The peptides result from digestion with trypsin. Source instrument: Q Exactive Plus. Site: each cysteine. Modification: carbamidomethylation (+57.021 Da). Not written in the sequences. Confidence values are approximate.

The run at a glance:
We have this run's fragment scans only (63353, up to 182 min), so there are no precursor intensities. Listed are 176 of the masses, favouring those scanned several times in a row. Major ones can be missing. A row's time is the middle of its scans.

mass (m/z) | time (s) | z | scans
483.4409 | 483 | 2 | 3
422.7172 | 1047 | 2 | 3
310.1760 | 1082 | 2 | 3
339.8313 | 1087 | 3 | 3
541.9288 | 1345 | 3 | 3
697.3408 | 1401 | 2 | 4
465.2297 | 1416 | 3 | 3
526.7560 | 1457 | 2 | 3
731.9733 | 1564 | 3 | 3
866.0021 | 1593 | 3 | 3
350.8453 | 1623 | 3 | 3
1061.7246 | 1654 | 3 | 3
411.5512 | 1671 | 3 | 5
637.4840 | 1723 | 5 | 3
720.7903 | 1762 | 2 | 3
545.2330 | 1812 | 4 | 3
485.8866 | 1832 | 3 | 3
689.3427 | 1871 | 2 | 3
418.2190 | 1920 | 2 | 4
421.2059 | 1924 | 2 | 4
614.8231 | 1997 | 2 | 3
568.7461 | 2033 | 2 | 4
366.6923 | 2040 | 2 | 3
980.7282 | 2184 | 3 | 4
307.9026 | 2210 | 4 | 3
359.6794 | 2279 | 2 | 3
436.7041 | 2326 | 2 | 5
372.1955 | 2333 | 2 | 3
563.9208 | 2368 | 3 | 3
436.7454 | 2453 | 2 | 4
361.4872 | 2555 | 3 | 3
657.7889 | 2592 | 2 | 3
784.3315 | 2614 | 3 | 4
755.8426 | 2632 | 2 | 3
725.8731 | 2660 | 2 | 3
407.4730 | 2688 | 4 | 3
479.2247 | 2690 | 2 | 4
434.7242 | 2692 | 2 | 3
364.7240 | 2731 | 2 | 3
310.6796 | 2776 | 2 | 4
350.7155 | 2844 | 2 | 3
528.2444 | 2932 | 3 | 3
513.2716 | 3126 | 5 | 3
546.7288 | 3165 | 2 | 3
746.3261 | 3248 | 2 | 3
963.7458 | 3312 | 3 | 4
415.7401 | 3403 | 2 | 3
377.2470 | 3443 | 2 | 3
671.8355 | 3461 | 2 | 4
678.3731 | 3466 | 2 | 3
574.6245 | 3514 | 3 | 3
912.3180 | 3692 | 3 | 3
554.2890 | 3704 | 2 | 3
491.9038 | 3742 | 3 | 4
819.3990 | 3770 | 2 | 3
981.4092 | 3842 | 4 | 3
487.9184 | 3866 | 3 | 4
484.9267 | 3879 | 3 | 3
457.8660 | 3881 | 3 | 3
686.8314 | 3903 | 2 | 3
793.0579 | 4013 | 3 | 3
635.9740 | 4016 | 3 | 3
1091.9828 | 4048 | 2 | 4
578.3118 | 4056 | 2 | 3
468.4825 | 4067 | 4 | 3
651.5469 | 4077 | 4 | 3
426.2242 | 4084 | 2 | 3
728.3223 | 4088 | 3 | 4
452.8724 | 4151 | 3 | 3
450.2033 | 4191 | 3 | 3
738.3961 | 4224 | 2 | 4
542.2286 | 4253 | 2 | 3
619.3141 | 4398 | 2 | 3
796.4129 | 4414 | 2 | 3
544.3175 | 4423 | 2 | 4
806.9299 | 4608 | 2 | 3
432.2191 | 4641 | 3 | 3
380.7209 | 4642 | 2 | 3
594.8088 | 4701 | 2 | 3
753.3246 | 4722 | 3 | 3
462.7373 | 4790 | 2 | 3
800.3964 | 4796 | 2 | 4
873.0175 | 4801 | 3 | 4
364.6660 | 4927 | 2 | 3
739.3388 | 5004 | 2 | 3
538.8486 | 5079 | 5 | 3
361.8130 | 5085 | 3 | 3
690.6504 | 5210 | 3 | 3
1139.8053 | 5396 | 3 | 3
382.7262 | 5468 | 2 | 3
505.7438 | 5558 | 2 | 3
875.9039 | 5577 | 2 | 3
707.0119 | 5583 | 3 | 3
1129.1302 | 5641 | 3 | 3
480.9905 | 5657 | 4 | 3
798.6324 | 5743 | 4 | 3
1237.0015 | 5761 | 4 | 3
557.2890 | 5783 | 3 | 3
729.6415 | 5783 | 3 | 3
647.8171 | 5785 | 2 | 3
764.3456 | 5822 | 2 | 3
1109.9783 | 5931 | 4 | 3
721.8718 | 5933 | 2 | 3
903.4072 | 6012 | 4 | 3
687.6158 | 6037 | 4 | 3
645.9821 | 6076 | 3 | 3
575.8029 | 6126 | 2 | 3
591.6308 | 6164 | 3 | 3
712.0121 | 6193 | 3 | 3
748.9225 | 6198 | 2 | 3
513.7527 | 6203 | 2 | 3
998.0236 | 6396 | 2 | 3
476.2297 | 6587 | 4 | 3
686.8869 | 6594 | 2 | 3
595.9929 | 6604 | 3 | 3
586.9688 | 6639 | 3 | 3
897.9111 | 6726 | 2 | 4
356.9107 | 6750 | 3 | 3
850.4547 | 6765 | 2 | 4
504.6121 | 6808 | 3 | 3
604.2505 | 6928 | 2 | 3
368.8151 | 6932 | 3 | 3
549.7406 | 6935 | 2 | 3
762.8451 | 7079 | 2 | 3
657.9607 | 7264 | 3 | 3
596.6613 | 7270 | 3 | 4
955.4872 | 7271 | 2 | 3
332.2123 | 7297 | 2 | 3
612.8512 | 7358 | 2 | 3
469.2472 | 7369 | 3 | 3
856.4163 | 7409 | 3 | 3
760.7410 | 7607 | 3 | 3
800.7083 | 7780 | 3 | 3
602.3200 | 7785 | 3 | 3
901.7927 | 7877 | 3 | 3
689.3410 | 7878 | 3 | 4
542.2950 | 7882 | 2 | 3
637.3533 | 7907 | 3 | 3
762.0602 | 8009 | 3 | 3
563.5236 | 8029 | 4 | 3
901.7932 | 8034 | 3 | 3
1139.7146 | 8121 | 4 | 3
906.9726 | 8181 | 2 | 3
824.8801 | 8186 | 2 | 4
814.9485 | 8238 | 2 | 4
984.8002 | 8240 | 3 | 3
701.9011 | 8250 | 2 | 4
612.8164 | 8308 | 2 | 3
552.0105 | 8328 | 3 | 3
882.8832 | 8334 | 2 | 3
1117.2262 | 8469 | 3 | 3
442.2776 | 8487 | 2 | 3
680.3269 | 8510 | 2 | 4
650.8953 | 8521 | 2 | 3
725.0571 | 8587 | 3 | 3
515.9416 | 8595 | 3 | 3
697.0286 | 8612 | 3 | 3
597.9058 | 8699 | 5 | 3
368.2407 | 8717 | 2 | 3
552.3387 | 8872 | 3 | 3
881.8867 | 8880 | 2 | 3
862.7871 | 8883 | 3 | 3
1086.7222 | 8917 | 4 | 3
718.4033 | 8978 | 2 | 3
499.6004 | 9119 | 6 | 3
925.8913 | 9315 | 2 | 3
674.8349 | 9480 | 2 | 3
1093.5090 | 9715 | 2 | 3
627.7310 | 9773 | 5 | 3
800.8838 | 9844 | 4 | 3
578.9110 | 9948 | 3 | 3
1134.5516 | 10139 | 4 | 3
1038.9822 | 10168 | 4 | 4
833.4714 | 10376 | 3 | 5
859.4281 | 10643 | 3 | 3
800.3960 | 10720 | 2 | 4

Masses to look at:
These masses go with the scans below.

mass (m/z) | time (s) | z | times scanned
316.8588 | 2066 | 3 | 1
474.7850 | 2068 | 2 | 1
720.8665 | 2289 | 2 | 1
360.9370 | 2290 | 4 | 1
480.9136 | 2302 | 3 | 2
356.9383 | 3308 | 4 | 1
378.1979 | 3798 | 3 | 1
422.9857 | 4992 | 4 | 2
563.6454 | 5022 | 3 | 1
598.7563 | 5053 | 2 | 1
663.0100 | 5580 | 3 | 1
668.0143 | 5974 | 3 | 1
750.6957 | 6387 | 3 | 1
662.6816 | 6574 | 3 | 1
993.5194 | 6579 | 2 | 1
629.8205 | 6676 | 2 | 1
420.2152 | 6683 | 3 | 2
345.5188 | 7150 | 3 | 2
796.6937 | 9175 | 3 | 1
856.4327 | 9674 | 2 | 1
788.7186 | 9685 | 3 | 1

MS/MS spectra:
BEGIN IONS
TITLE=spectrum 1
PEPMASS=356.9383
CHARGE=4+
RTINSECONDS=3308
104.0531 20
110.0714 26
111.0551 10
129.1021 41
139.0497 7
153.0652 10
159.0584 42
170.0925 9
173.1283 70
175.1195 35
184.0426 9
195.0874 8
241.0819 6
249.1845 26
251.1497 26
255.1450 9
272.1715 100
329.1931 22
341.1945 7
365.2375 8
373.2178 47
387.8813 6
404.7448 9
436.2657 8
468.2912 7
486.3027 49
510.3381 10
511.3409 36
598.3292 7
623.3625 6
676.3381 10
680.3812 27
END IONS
Rank 1: NMEELKGHLTPR
Certainty: 99%
Labelled peaks: 104.0531: immonium M | 110.0714: immonium H | 175.1195: y1 | 195.0874: GH internal | 251.1497: HL internal | 255.1450: y2-NH3 | 272.1715: y2 | 373.2178: y3 | 404.7448: y7 2+ | 436.2657: LKGH internal | 468.2912: y4-H2O | 486.3027: y4 | 623.3625: y5 | 680.3812: y6

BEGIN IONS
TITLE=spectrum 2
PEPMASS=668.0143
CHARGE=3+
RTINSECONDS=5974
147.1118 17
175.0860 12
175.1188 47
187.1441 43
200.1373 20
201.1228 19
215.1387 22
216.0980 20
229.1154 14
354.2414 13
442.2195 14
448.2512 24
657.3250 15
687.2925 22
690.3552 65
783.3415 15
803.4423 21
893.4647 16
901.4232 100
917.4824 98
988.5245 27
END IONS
Rank 1: LTGKQEEDLANINQW[Oxidation]VK
Certainty: 70%
Competing matches: something unlisted (30%)
Labelled peaks: 147.1118: y1 | 187.1441: a2 | 215.1387: b2 | 448.2512: y3 | 690.3552: y5 | 803.4423: y6 | 901.4232: b8 | 917.4824: y7 | 988.5245: y8

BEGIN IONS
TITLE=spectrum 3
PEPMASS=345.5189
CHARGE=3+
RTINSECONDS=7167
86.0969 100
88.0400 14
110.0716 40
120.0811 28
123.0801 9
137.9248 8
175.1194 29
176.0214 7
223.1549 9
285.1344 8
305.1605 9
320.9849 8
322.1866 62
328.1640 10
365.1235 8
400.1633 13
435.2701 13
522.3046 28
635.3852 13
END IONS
Rank 1: DFHISLFR
Certainty: 99%
Labelled peaks: 86.0969: immonium L/I | 88.0400: a1 | 110.0716: immonium H | 120.0811: immonium F | 175.1194: y1 | 285.1344: FH internal | 305.1605: y2-NH3 | 322.1866: y2 | 400.1633: b3 | 435.2701: y3 | 522.3046: y4 | 635.3852: y5

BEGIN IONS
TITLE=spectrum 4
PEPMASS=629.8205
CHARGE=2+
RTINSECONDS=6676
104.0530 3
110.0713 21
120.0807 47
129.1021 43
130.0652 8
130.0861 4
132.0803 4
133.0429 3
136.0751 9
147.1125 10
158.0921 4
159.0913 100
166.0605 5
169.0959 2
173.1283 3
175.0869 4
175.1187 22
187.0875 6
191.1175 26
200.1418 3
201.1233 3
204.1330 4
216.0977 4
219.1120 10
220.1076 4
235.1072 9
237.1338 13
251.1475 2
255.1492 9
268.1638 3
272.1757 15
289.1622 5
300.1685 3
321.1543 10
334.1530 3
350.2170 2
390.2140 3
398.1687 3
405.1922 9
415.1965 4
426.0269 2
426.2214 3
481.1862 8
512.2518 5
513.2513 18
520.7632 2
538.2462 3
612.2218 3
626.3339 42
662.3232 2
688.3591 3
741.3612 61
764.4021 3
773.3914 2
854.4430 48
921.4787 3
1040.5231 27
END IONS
Rank 1: AFWLDLSHNR
Certainty: 99%
Labelled peaks: 110.0713: immonium H | 120.0807: immonium F | 158.0921: y1-NH3 | 159.0913: immonium W | 173.1283: LS-CO internal | 175.1187: y1 | 191.1175: a2 | 201.1233: LS internal | 219.1120: b2 | 272.1757: WL-CO internal | 289.1622: y2 | 300.1685: WL internal | 334.1530: FW internal | 405.1922: b3 | 415.1965: WLD internal | 426.2214: y3 | 512.2518: y8-NH3 2+ | 513.2513: y4 | 520.7632: y8 2+ | 626.3339: y5 | 741.3612: y6 | 854.4430: y7 | 1040.5231: y8

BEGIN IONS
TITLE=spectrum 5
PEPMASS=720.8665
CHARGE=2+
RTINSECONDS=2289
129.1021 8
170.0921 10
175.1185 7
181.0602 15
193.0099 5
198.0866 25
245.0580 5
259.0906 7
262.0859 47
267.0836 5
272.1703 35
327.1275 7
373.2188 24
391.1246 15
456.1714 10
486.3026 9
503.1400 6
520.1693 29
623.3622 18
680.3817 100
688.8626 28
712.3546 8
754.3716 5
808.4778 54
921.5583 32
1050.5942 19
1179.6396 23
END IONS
Relative to scan 1, the neutral mass is about 15.99 Da heavier. Recurring here: scan 1's y1, y2, y3, y4, y5 and y6.
Rank 1: NM[Oxidation]EELKGHLTPR
Certainty: 99%
Labelled peaks: 175.1185: y1 | 198.0866: b2-CH4SO | 245.0580: b2-NH3 | 259.0906: EE internal | 262.0859: b2 | 272.1703: y2 | 327.1275: b3-CH4SO | 373.2188: y3 | 391.1246: b3 | 456.1714: b4-CH4SO | 486.3026: y4 | 503.1400: b4-NH3 | 520.1693: b4 | 623.3622: y5 | 680.3817: y6 | 688.8626: precursor-CH4SO 2+ | 712.3546: precursor-NH3 2+ | 754.3716: b7-CH4SO | 808.4778: y7 | 921.5583: y8 | 1050.5942: y9 | 1179.6396: y10

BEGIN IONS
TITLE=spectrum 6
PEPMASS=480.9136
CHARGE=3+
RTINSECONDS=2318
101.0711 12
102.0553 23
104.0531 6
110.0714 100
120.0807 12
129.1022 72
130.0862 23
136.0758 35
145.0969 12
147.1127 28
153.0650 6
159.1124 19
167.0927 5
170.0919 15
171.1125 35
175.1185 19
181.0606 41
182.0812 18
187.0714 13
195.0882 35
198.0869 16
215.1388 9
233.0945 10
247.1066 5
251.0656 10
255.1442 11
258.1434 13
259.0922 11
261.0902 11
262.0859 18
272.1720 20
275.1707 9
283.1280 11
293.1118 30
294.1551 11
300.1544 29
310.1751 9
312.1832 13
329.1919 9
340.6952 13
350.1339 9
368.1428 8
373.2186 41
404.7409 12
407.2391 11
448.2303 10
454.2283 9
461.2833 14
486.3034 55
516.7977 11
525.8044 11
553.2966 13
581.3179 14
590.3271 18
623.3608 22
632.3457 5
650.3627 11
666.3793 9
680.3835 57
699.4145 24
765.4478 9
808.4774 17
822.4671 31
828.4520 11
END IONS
Same neutral mass as scan 5, in a different charge state and at about the same time. The peaks in common include that scan's b2, y1, y2, y3, y4, y5, y6 and y7.
Rank 1: NM[Oxidation]EELKGHLTPR
Certainty: 99%
Labelled peaks: 102.0553: immonium E | 104.0531: immonium M | 110.0714: immonium H | 175.1185: y1 | 198.0869: b2-CH4SO | 255.1442: y2-NH3 | 262.0859: b2 | 272.1720: y2 | 312.1832: y5 2+ | 340.6952: y6 2+ | 373.2186: y3 | 404.7409: y7 2+ | 461.2833: y8 2+ | 486.3034: y4 | 516.7977: y9-H2O 2+ | 525.8044: y9 2+ | 581.3179: y10-H2O 2+ | 590.3271: y10 2+ | 623.3608: y5 | 680.3835: y6 | 808.4774: y7

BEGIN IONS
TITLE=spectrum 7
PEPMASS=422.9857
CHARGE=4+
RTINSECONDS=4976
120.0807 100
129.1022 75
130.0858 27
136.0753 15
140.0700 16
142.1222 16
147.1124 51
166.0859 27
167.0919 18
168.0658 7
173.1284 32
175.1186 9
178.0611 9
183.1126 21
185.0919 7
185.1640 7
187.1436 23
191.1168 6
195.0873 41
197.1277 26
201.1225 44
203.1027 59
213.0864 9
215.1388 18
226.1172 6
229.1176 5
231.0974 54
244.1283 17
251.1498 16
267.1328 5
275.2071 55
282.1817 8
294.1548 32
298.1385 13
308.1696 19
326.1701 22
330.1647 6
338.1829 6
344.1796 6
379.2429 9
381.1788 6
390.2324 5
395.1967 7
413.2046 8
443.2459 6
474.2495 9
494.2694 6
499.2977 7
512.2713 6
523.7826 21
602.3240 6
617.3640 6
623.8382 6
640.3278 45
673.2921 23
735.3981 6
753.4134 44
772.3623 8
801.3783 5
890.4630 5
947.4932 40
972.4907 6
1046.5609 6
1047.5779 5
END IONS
Rank 1: ITEVSLVGHLSYDKK
Certainty: 99%
Labelled peaks: 129.1022: y1-H2O | 130.0858: y1-NH3 | 136.0753: immonium Y | 147.1124: y1 | 187.1436: a2 | 197.1277: b2-H2O | 215.1388: b2 | 275.2071: y2 | 294.1548: VGH internal | 308.1696: GHL internal | 326.1701: b3-H2O | 330.1647: TEV internal | 338.1829: HLS internal | 344.1796: b3 | 390.2324: y3 | 443.2459: b4 | 474.2495: y8 2+ | 512.2713: b5-H2O | 523.7826: y9 2+ | 623.8382: y11 2+ | 640.3278: y5 | 735.3981: y6-H2O | 753.4134: y6 | 890.4630: y7 | 947.4932: y8 | 1046.5609: y9

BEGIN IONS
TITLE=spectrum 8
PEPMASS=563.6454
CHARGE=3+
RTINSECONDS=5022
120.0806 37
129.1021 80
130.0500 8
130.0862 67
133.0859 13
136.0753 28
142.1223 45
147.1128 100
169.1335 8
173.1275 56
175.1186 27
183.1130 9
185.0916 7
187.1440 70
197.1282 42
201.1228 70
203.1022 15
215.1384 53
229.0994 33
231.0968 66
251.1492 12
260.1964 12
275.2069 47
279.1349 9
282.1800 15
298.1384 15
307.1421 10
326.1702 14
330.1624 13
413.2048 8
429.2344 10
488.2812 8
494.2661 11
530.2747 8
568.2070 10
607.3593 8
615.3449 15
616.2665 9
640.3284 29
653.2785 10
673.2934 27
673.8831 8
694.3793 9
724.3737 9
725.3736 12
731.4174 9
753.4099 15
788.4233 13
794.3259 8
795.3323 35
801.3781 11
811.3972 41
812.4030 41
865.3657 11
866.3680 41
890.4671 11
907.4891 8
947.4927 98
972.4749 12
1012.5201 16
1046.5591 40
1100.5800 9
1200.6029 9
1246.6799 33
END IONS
The same neutral mass as scan 7, in a different charge state. Shared peaks include scan 7's b2, y1, y2, y5, y6, y7, y8 and y9.
Rank 1: ITEVSLVGHLSYDKK
Certainty: 99%
Labelled peaks: 129.1021: y1-H2O | 130.0862: y1-NH3 | 136.0753: immonium Y | 147.1128: y1 | 173.1275: SL-CO internal | 183.1130: SL-H2O internal | 187.1440: a2 | 197.1282: b2-H2O | 201.1228: SL internal | 203.1022: TE-CO internal | 215.1384: b2 | 231.0968: TE internal | 251.1492: HL internal | 275.2069: y2 | 326.1702: b3-H2O | 330.1624: TEV internal | 429.2344: EVSL internal | 530.2747: b5 | 640.3284: y5 | 753.4099: y6 | 788.4233: y14 2+ | 890.4671: y7 | 947.4927: y8 | 1046.5591: y9 | 1246.6799: y11

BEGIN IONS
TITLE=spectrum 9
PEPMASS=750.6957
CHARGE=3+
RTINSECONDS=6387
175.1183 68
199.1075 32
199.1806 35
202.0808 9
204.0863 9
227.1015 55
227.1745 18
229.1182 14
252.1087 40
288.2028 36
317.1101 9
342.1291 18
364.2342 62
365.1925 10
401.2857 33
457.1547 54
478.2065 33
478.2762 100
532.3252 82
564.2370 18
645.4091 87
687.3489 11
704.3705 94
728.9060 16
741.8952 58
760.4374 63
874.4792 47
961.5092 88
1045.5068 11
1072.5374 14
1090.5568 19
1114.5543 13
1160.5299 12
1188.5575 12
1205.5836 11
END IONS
Rank 1: IIHNPEPEDDESNDLMLLR
Certainty: 99%
Labelled peaks: 175.1183: y1 | 199.1075: PE-CO internal | 199.1806: a2 | 202.0808: SN internal | 227.1015: PE internal | 227.1745: b2 | 229.1182: DL internal | 252.1087: HN internal | 288.2028: y2 | 317.1101: SND internal | 342.1291: PED internal | 364.2342: b3 | 365.1925: IHN internal | 401.2857: y3 | 457.1547: PEDD internal | 478.2065: HNPE internal | 478.2762: b4 | 532.3252: y4 | 645.4091: y5 | 687.3489: b6-NH3 | 704.3705: b6 | 760.4374: y6 | 874.4792: y7 | 961.5092: y8 | 1072.5374: y9-H2O | 1090.5568: y9 | 1160.5299: b10 | 1188.5575: y10-NH3 | 1205.5836: y10

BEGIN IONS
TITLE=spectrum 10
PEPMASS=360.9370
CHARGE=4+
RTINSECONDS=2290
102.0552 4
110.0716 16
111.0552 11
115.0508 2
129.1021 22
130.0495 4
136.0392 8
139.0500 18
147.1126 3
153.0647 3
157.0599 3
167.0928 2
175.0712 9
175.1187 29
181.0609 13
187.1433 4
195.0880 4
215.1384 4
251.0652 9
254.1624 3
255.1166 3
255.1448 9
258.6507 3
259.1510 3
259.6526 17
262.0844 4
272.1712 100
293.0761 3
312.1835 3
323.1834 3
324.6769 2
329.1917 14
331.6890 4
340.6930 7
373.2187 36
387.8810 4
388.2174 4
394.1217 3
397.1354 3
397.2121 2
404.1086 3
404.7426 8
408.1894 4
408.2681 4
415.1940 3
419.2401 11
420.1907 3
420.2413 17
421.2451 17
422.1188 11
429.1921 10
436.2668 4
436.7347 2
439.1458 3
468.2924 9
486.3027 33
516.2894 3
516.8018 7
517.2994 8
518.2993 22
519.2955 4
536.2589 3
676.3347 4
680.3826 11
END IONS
Same neutral mass as scan 6, in a different charge state and at about the same time. The peaks in common include that scan's y1, y2, y3, y4, y5 2+, y6, y6 2+ and y7 2+.
Rank 1: NM[Oxidation]EELKGHLTPR
Certainty: 99%
Labelled peaks: 102.0552: immonium E | 110.0716: immonium H | 167.0928: GH-CO internal | 175.1187: y1 | 187.1433: LT-CO internal | 195.0880: GH internal | 215.1384: LT internal | 254.1624: y2-H2O | 255.1448: y2-NH3 | 262.0844: b2 | 272.1712: y2 | 312.1835: y5 2+ | 323.1834: KGH internal | 331.6890: y6-H2O 2+ | 340.6930: y6 2+ | 373.2187: y3 | 404.7426: y7 2+ | 436.2668: LKGH internal | 468.2924: y4-H2O | 486.3027: y4 | 516.8018: y9-H2O 2+ | 517.2994: y9-H2O 2+ 13C | 680.3826: y6

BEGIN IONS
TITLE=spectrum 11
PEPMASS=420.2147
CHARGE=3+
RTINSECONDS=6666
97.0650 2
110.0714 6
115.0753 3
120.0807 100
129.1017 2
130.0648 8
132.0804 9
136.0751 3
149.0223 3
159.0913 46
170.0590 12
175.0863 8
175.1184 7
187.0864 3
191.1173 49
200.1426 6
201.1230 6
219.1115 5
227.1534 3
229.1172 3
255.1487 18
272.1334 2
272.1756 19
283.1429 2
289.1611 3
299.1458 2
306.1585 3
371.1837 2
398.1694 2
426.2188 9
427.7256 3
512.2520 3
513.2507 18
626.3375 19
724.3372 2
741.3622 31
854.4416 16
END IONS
Same neutral mass as scan 4, in a different charge state and at about the same time. The peaks in common include scan 4's b2, y1, y2, y3, y4, y5, y6 and y7.
Rank 1: AFWLDLSHNR
Certainty: 99%
Labelled peaks: 110.0714: immonium H | 120.0807: immonium F | 159.0913: immonium W | 175.1184: y1 | 191.1173: a2 | 201.1230: LS internal | 219.1115: b2 | 229.1172: LD internal | 272.1334: y2-NH3 | 289.1611: y2 | 371.1837: y6 2+ | 426.2188: y3 | 427.7256: y7 2+ | 512.2520: y8-NH3 2+ | 513.2507: y4 | 626.3375: y5 | 724.3372: y6-NH3 | 741.3622: y6 | 854.4416: y7

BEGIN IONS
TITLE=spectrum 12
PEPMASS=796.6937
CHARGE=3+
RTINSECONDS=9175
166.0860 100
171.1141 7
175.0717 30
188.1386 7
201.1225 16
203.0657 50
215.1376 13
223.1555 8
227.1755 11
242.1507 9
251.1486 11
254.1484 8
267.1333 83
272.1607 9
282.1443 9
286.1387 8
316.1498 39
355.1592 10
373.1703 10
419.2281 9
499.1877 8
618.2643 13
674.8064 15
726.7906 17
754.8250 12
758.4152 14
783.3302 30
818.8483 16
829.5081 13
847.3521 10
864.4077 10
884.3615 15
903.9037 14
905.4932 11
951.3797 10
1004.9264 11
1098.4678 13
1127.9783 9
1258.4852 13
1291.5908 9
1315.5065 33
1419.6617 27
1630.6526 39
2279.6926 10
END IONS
Rank 1: SDLGCGAGGGHDNADVFHLAGLTF
Certainty: 90%
Labelled peaks: 166.0860: y1 | 171.1141: LG internal | 175.0717: a2 | 203.0657: b2 | 215.1376: LT internal | 223.1555: HL-CO internal | 242.1507: LAG internal | 251.1486: HL internal | 254.1484: GLT-H2O internal | 267.1333: y2 | 272.1607: GLT internal | 286.1387: DLG internal | 316.1498: b3 | 355.1592: b4-H2O | 373.1703: b4 | 419.2281: y4-H2O | 758.4152: y7 | 864.4077: y17 2+ | 884.3615: b18 2+ | 905.4932: y8 | 951.3797: b11-H2O | 1004.9264: b21 2+ | 1630.6526: b17

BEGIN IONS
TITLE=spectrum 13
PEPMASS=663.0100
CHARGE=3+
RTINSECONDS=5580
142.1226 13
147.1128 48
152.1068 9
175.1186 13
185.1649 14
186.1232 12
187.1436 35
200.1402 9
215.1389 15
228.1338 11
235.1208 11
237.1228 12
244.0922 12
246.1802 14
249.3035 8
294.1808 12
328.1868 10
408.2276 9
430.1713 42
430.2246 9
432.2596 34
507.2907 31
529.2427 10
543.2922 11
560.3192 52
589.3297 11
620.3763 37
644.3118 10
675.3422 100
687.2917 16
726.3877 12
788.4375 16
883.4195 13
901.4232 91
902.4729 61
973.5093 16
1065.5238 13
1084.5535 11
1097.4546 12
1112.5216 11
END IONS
Rank 1: LTGKQEEDLANIN[Deamidated]QWVK
Certainty: 95%
Labelled peaks: 147.1128: y1 | 186.1232: GK internal | 187.1436: a2 | 200.1402: NI-CO internal | 215.1389: b2 | 228.1338: NI internal | 244.0922: N[Deamidated]Q internal | 246.1802: y2 | 430.1713: N[Deamidated]QW internal | 432.2596: y3 | 529.2427: N[Deamidated]QWV internal | 543.2922: y4-NH3 | 560.3192: y4 | 675.3422: y5 | 883.4195: b8-H2O | 901.4232: b8 | 902.4729: y7 | 973.5093: y8

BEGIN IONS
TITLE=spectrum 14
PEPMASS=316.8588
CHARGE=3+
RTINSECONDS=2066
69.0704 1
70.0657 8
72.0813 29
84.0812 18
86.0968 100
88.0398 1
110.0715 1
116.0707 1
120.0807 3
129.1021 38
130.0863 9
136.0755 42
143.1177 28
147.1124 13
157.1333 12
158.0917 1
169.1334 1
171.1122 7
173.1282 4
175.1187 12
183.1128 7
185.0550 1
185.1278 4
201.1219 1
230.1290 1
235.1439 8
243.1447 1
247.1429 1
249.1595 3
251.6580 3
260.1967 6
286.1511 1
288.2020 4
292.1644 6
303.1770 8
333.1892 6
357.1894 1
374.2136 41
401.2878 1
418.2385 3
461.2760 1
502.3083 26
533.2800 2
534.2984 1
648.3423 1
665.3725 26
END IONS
Rank 1: LAVYKAGAR
Certainty: 99%
Labelled peaks: 72.0813: immonium V | 84.0812: immonium K-NH3 | 86.0968: immonium L/I | 136.0755: immonium Y | 143.1177: AV-CO internal | 157.1333: a2 | 158.0917: y1-NH3 | 171.1122: AV internal | 175.1187: y1 | 185.1278: b2 | 243.1447: y5-NH3 2+ | 251.6580: y5 2+ | 286.1511: y3-NH3 | 292.1644: YK internal | 303.1770: y3 | 333.1892: y6 2+ | 357.1894: y4-NH3 | 374.2136: y4 | 418.2385: y8 2+ | 502.3083: y5 | 648.3423: y6-NH3 | 665.3725: y6

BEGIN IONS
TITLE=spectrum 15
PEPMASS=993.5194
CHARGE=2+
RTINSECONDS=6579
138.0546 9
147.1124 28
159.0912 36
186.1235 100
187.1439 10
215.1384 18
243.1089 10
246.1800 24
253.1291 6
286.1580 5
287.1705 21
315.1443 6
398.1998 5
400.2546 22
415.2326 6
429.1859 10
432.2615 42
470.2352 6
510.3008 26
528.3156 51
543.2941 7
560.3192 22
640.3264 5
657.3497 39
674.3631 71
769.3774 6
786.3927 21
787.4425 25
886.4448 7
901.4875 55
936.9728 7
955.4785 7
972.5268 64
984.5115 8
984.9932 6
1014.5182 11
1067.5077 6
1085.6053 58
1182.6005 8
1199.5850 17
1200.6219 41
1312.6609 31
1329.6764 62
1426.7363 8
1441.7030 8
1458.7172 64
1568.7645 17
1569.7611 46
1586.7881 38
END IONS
Relative to scan 13, the neutral mass is about 0.98 Da lighter. The peaks in common include that scan's b2, y1, y2, y3 and y4. Shifted by that mass: that scan's y5 to 674.3631, y7 to 901.4875, y8 to 972.5268.
Rank 1: LTGKQEEDLANINQWVK
Certainty: 99%
Labelled peaks: 147.1124: y1 | 159.0912: immonium W | 186.1235: GK internal | 187.1439: a2 | 215.1384: b2 | 243.1089: NQ internal | 246.1800: y2 | 287.1705: TGK internal | 315.1443: QW internal | 400.2546: b4 | 415.2326: y3-NH3 | 429.1859: NQW internal | 432.2615: y3 | 470.2352: NINQ internal | 510.3008: b5-H2O | 528.3156: b5 | 543.2941: y4-NH3 | 560.3192: y4 | 640.3264: b6-NH3 | 657.3497: b6 | 674.3631: y5 | 769.3774: b7-NH3 | 786.3927: b7 | 787.4425: y6 | 886.4448: y15 2+ | 901.4875: y7 | 936.9728: y16 2+ | 972.5268: y8 | 984.5115: precursor-H2O 2+ | 984.9932: precursor-NH3 2+ | 1014.5182: b9 | 1085.6053: y9 | 1199.5850: b11 | 1200.6219: y10 | 1312.6609: b12 | 1329.6764: y11 | 1426.7363: b13 | 1441.7030: y12-NH3 | 1458.7172: y12 | 1568.7645: y13-H2O | 1569.7611: y13-NH3 | 1586.7881: y13

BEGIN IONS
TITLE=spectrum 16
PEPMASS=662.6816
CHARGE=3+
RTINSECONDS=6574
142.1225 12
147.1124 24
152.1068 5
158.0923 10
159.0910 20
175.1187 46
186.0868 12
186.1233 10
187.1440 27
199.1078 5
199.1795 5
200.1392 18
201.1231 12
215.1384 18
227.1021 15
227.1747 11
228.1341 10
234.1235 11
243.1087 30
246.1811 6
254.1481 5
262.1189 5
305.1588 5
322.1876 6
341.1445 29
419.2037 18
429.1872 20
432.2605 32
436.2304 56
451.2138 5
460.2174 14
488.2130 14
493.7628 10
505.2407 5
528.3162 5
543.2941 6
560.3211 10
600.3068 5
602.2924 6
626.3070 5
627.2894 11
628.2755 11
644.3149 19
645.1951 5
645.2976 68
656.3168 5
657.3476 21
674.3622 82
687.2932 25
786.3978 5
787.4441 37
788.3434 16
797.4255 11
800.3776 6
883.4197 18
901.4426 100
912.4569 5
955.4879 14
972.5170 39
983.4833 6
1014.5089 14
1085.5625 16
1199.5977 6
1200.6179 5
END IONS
Same neutral mass as scan 15, in a different charge state and at about the same time. Recurring here: that scan's y1, y2, y3, y4, y5, y6, y8 and y10.
Rank 1: LTGKQEEDLANINQWVK
Certainty: 99%
Labelled peaks: 147.1124: y1 | 158.0923: AN-CO internal | 159.0910: immonium W | 186.0868: AN internal | 186.1233: GK internal | 187.1440: a2 | 200.1392: NI-CO internal | 215.1384: b2 | 228.1341: NI internal | 243.1087: NQ internal | 246.1811: y2 | 254.1481: b3-H2O | 429.1872: NQW internal | 432.2605: y3 | 451.2138: b8 2+ | 528.3162: b5 | 543.2941: y4-NH3 | 560.3211: y4 | 600.3068: b11 2+ | 657.3476: b6 | 674.3622: y5 | 786.3978: b7 | 787.4441: y6 | 883.4197: b8-H2O | 901.4426: b8 | 955.4879: y8-NH3 | 972.5170: y8 | 1014.5089: b9 | 1085.5625: b10 | 1199.5977: b11 | 1200.6179: y10

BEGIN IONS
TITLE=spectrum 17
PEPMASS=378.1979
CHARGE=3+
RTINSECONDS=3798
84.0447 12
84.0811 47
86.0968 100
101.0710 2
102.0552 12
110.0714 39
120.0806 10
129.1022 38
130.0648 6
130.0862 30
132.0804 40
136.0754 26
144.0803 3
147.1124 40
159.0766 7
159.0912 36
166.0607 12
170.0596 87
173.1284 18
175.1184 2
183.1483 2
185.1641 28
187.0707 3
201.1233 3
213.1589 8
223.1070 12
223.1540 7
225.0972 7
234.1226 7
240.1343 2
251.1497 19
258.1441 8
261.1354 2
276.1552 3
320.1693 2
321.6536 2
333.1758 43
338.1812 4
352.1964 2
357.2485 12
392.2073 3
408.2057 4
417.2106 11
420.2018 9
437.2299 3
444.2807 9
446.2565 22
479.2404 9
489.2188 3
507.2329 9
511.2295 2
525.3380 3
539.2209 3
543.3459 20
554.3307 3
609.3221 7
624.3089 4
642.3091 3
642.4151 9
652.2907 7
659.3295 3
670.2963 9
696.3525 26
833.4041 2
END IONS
Rank 1: WIHSYIGEK
Certainty: 99%
Labelled peaks: 84.0447: immonium E-H2O | 84.0811: immonium K-NH3 | 86.0968: immonium L/I | 102.0552: immonium E | 110.0714: immonium H | 129.1022: y1-H2O | 130.0862: y1-NH3 | 136.0754: immonium Y | 147.1124: y1 | 159.0766: GE-CO internal | 159.0912: immonium W | 187.0707: GE internal | 223.1540: IH-CO internal | 225.0972: HS internal | 251.1497: IH internal | 258.1441: y2-H2O | 276.1552: y2 | 320.1693: IHS-H2O internal | 333.1758: y3 | 338.1812: IHS internal | 408.2057: y7-H2O 2+ | 417.2106: y7 2+ | 437.2299: b3 | 446.2565: y4 | 609.3221: y5 | 696.3525: y6 | 833.4041: y7

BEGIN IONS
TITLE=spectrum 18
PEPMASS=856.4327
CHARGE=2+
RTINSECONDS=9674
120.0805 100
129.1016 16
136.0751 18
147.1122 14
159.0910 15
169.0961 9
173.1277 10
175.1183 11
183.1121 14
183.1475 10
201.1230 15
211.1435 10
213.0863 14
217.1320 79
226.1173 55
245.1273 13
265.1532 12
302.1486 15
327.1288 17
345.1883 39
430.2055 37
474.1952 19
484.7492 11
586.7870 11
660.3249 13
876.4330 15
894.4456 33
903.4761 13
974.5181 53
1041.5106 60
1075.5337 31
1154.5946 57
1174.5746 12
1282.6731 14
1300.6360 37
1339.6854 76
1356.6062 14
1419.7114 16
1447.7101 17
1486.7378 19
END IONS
Rank 1: AGPFGQLFRPDNFVF
Certainty: 99%
Labelled peaks: 120.0805: immonium F | 213.0863: PD internal | 217.1320: PF-CO internal | 226.1173: b3 | 245.1273: PF internal | 265.1532: y2 | 302.1486: GPF internal | 327.1288: PDN internal | 430.2055: b5 | 474.1952: PDNF internal | 876.4330: y7-H2O | 894.4456: y7 | 974.5181: b9 | 1041.5106: y8 | 1154.5946: y9 | 1300.6360: b12 | 1339.6854: y11 | 1419.7114: a13 | 1447.7101: b13 | 1486.7378: y12

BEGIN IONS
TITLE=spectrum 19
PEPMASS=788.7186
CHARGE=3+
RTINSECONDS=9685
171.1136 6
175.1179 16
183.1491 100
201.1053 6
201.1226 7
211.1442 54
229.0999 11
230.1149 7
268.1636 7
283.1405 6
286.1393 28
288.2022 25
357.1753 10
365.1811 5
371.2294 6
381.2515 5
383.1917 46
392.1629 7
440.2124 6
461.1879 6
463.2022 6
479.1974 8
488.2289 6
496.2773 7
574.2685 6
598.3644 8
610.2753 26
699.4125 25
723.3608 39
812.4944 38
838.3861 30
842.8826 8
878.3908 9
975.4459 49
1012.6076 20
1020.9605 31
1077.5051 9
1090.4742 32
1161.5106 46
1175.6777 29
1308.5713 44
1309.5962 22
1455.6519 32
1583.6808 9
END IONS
Rank 1: LPIGDIATQFFADHDIFCAGR
Certainty: 99%
Labelled peaks: 171.1136: IG internal | 175.1179: y1 | 183.1491: a2 | 211.1442: b2 | 230.1149: TQ internal | 268.1636: PIG internal | 286.1393: IGD internal | 357.1753: GDIA internal | 381.2515: b4 | 383.1917: PIGD internal | 463.2022: y4 | 488.2289: y8 2+ | 496.2773: b5 | 610.2753: y5 | 723.3608: y6 | 838.3861: y7 | 842.8826: y14 2+ | 878.3908: y15 2+ | 975.4459: y8 | 1020.9605: y18 2+ | 1077.5051: y19 2+ | 1090.4742: y9 | 1161.5106: y10 | 1308.5713: y11 | 1455.6519: y12 | 1583.6808: y13

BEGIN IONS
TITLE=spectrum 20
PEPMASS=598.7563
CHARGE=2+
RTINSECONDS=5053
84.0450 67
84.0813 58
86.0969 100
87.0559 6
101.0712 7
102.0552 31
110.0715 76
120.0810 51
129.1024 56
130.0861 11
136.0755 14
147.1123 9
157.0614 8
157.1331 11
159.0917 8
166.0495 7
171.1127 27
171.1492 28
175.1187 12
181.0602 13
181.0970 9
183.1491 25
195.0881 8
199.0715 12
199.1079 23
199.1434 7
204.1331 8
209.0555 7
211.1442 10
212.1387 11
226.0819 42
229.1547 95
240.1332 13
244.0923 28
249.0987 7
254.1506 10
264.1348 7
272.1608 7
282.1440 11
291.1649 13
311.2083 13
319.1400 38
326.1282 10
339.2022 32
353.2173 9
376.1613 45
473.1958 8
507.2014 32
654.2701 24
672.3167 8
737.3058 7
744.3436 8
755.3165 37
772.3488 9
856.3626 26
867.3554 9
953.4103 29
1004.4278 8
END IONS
Rank 1: ENPTTFMGHY
Certainty: 99%
Labelled peaks: 84.0450: immonium E-H2O | 87.0559: immonium N | 102.0552: a1 | 110.0715: immonium H | 120.0810: immonium F | 136.0755: immonium Y | 226.0819: b2-H2O | 244.0923: b2 | 319.1400: y2 | 326.1282: MGH internal | 376.1613: y3 | 473.1958: FMGH internal | 507.2014: y4 | 654.2701: y5 | 737.3058: y6-H2O | 755.3165: y6 | 856.3626: y7 | 953.4103: y8

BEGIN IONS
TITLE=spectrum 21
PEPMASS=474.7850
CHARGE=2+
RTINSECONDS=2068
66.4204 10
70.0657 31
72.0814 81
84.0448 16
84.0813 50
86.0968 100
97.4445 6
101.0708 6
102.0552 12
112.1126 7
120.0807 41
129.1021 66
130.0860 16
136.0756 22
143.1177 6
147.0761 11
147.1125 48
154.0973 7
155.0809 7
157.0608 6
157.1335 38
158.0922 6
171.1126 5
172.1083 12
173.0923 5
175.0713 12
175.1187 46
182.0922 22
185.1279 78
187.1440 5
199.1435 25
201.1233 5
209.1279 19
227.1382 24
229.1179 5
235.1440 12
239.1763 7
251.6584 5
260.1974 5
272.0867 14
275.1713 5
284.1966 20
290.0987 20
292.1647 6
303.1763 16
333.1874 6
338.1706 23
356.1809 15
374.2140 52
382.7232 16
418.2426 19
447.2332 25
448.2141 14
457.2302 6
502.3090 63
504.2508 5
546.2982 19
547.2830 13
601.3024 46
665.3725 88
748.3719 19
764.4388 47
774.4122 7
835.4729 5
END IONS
The same neutral mass as scan 14, at another charge and at about the same time. Shared peaks include scan 14's y1, y3, y4, y5, y5 2+, y6, y6 2+ and y8 2+.
Rank 1: LAVYKAGAR
Certainty: 99%
Labelled peaks: 72.0814: immonium V | 84.0813: immonium K-NH3 | 86.0968: immonium L/I | 136.0756: immonium Y | 143.1177: AV-CO internal | 157.1335: a2 | 158.0922: y1-NH3 | 171.1126: AV internal | 175.1187: y1 | 185.1279: b2 | 251.6584: y5 2+ | 284.1966: b3 | 292.1647: YK internal | 303.1763: y3 | 333.1874: y6 2+ | 374.2140: y4 | 382.7232: y7 2+ | 418.2426: y8 2+ | 502.3090: y5 | 665.3725: y6 | 764.4388: y7 | 835.4729: y8

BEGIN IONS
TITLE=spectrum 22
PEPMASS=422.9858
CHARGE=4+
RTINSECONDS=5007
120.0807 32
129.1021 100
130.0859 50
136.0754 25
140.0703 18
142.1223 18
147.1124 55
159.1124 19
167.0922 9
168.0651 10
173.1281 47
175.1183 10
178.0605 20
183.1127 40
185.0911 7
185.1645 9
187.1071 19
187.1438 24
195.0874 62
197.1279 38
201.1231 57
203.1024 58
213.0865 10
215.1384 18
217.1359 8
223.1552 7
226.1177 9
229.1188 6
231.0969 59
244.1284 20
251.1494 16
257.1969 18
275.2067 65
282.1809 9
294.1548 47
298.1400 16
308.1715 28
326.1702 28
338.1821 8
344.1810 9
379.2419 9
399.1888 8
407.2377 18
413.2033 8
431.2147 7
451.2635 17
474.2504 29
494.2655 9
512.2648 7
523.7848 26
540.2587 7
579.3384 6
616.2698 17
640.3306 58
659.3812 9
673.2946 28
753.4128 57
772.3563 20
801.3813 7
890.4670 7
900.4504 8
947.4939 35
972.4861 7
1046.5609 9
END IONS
Same neutral mass as scan 8, in a different charge state and at about the same time. Shared peaks include scan 8's b2, y1, y2, y5, y6, y7, y8 and y9.
Rank 1: ITEVSLVGHLSYDKK
Certainty: 99%
Labelled peaks: 129.1021: y1-H2O | 130.0859: y1-NH3 | 136.0754: immonium Y | 147.1124: y1 | 187.1071: y3-NH3 2+ | 187.1438: a2 | 197.1279: b2-H2O | 215.1384: b2 | 257.1969: y2-H2O | 275.2067: y2 | 294.1548: VGH internal | 308.1715: GHL internal | 326.1702: b3-H2O | 338.1821: HLS internal | 344.1810: b3 | 407.2377: LVGH internal | 474.2504: y8 2+ | 523.7848: y9 2+ | 640.3306: y5 | 753.4128: y6 | 890.4670: y7 | 947.4939: y8 | 1046.5609: y9

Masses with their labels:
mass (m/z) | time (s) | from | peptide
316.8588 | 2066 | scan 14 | LAVYKAGAR
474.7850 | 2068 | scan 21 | LAVYKAGAR
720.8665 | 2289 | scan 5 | NM[Oxidation]EELKGHLTPR
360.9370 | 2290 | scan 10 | NM[Oxidation]EELKGHLTPR
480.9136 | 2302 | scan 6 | NM[Oxidation]EELKGHLTPR
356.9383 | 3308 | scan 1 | NMEELKGHLTPR
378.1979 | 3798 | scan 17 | WIHSYIGEK
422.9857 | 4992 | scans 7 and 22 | ITEVSLVGHLSYDKK
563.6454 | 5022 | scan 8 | ITEVSLVGHLSYDKK
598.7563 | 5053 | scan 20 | ENPTTFMGHY
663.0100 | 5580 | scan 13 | LTGKQEEDLANIN[Deamidated]QWVK
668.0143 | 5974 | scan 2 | LTGKQEEDLANINQW[Oxidation]VK (uncertain)
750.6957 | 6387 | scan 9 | IIHNPEPEDDESNDLMLLR
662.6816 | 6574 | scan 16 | LTGKQEEDLANINQWVK
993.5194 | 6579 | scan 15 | LTGKQEEDLANINQWVK
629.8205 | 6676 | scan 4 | AFWLDLSHNR
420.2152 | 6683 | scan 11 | AFWLDLSHNR
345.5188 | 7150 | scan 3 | DFHISLFR
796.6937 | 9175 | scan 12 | SDLGCGAGGGHDNADVFHLAGLTF
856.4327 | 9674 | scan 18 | AGPFGQLFRPDNFVF
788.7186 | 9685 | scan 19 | LPIGDIATQFFADHDIFCAGR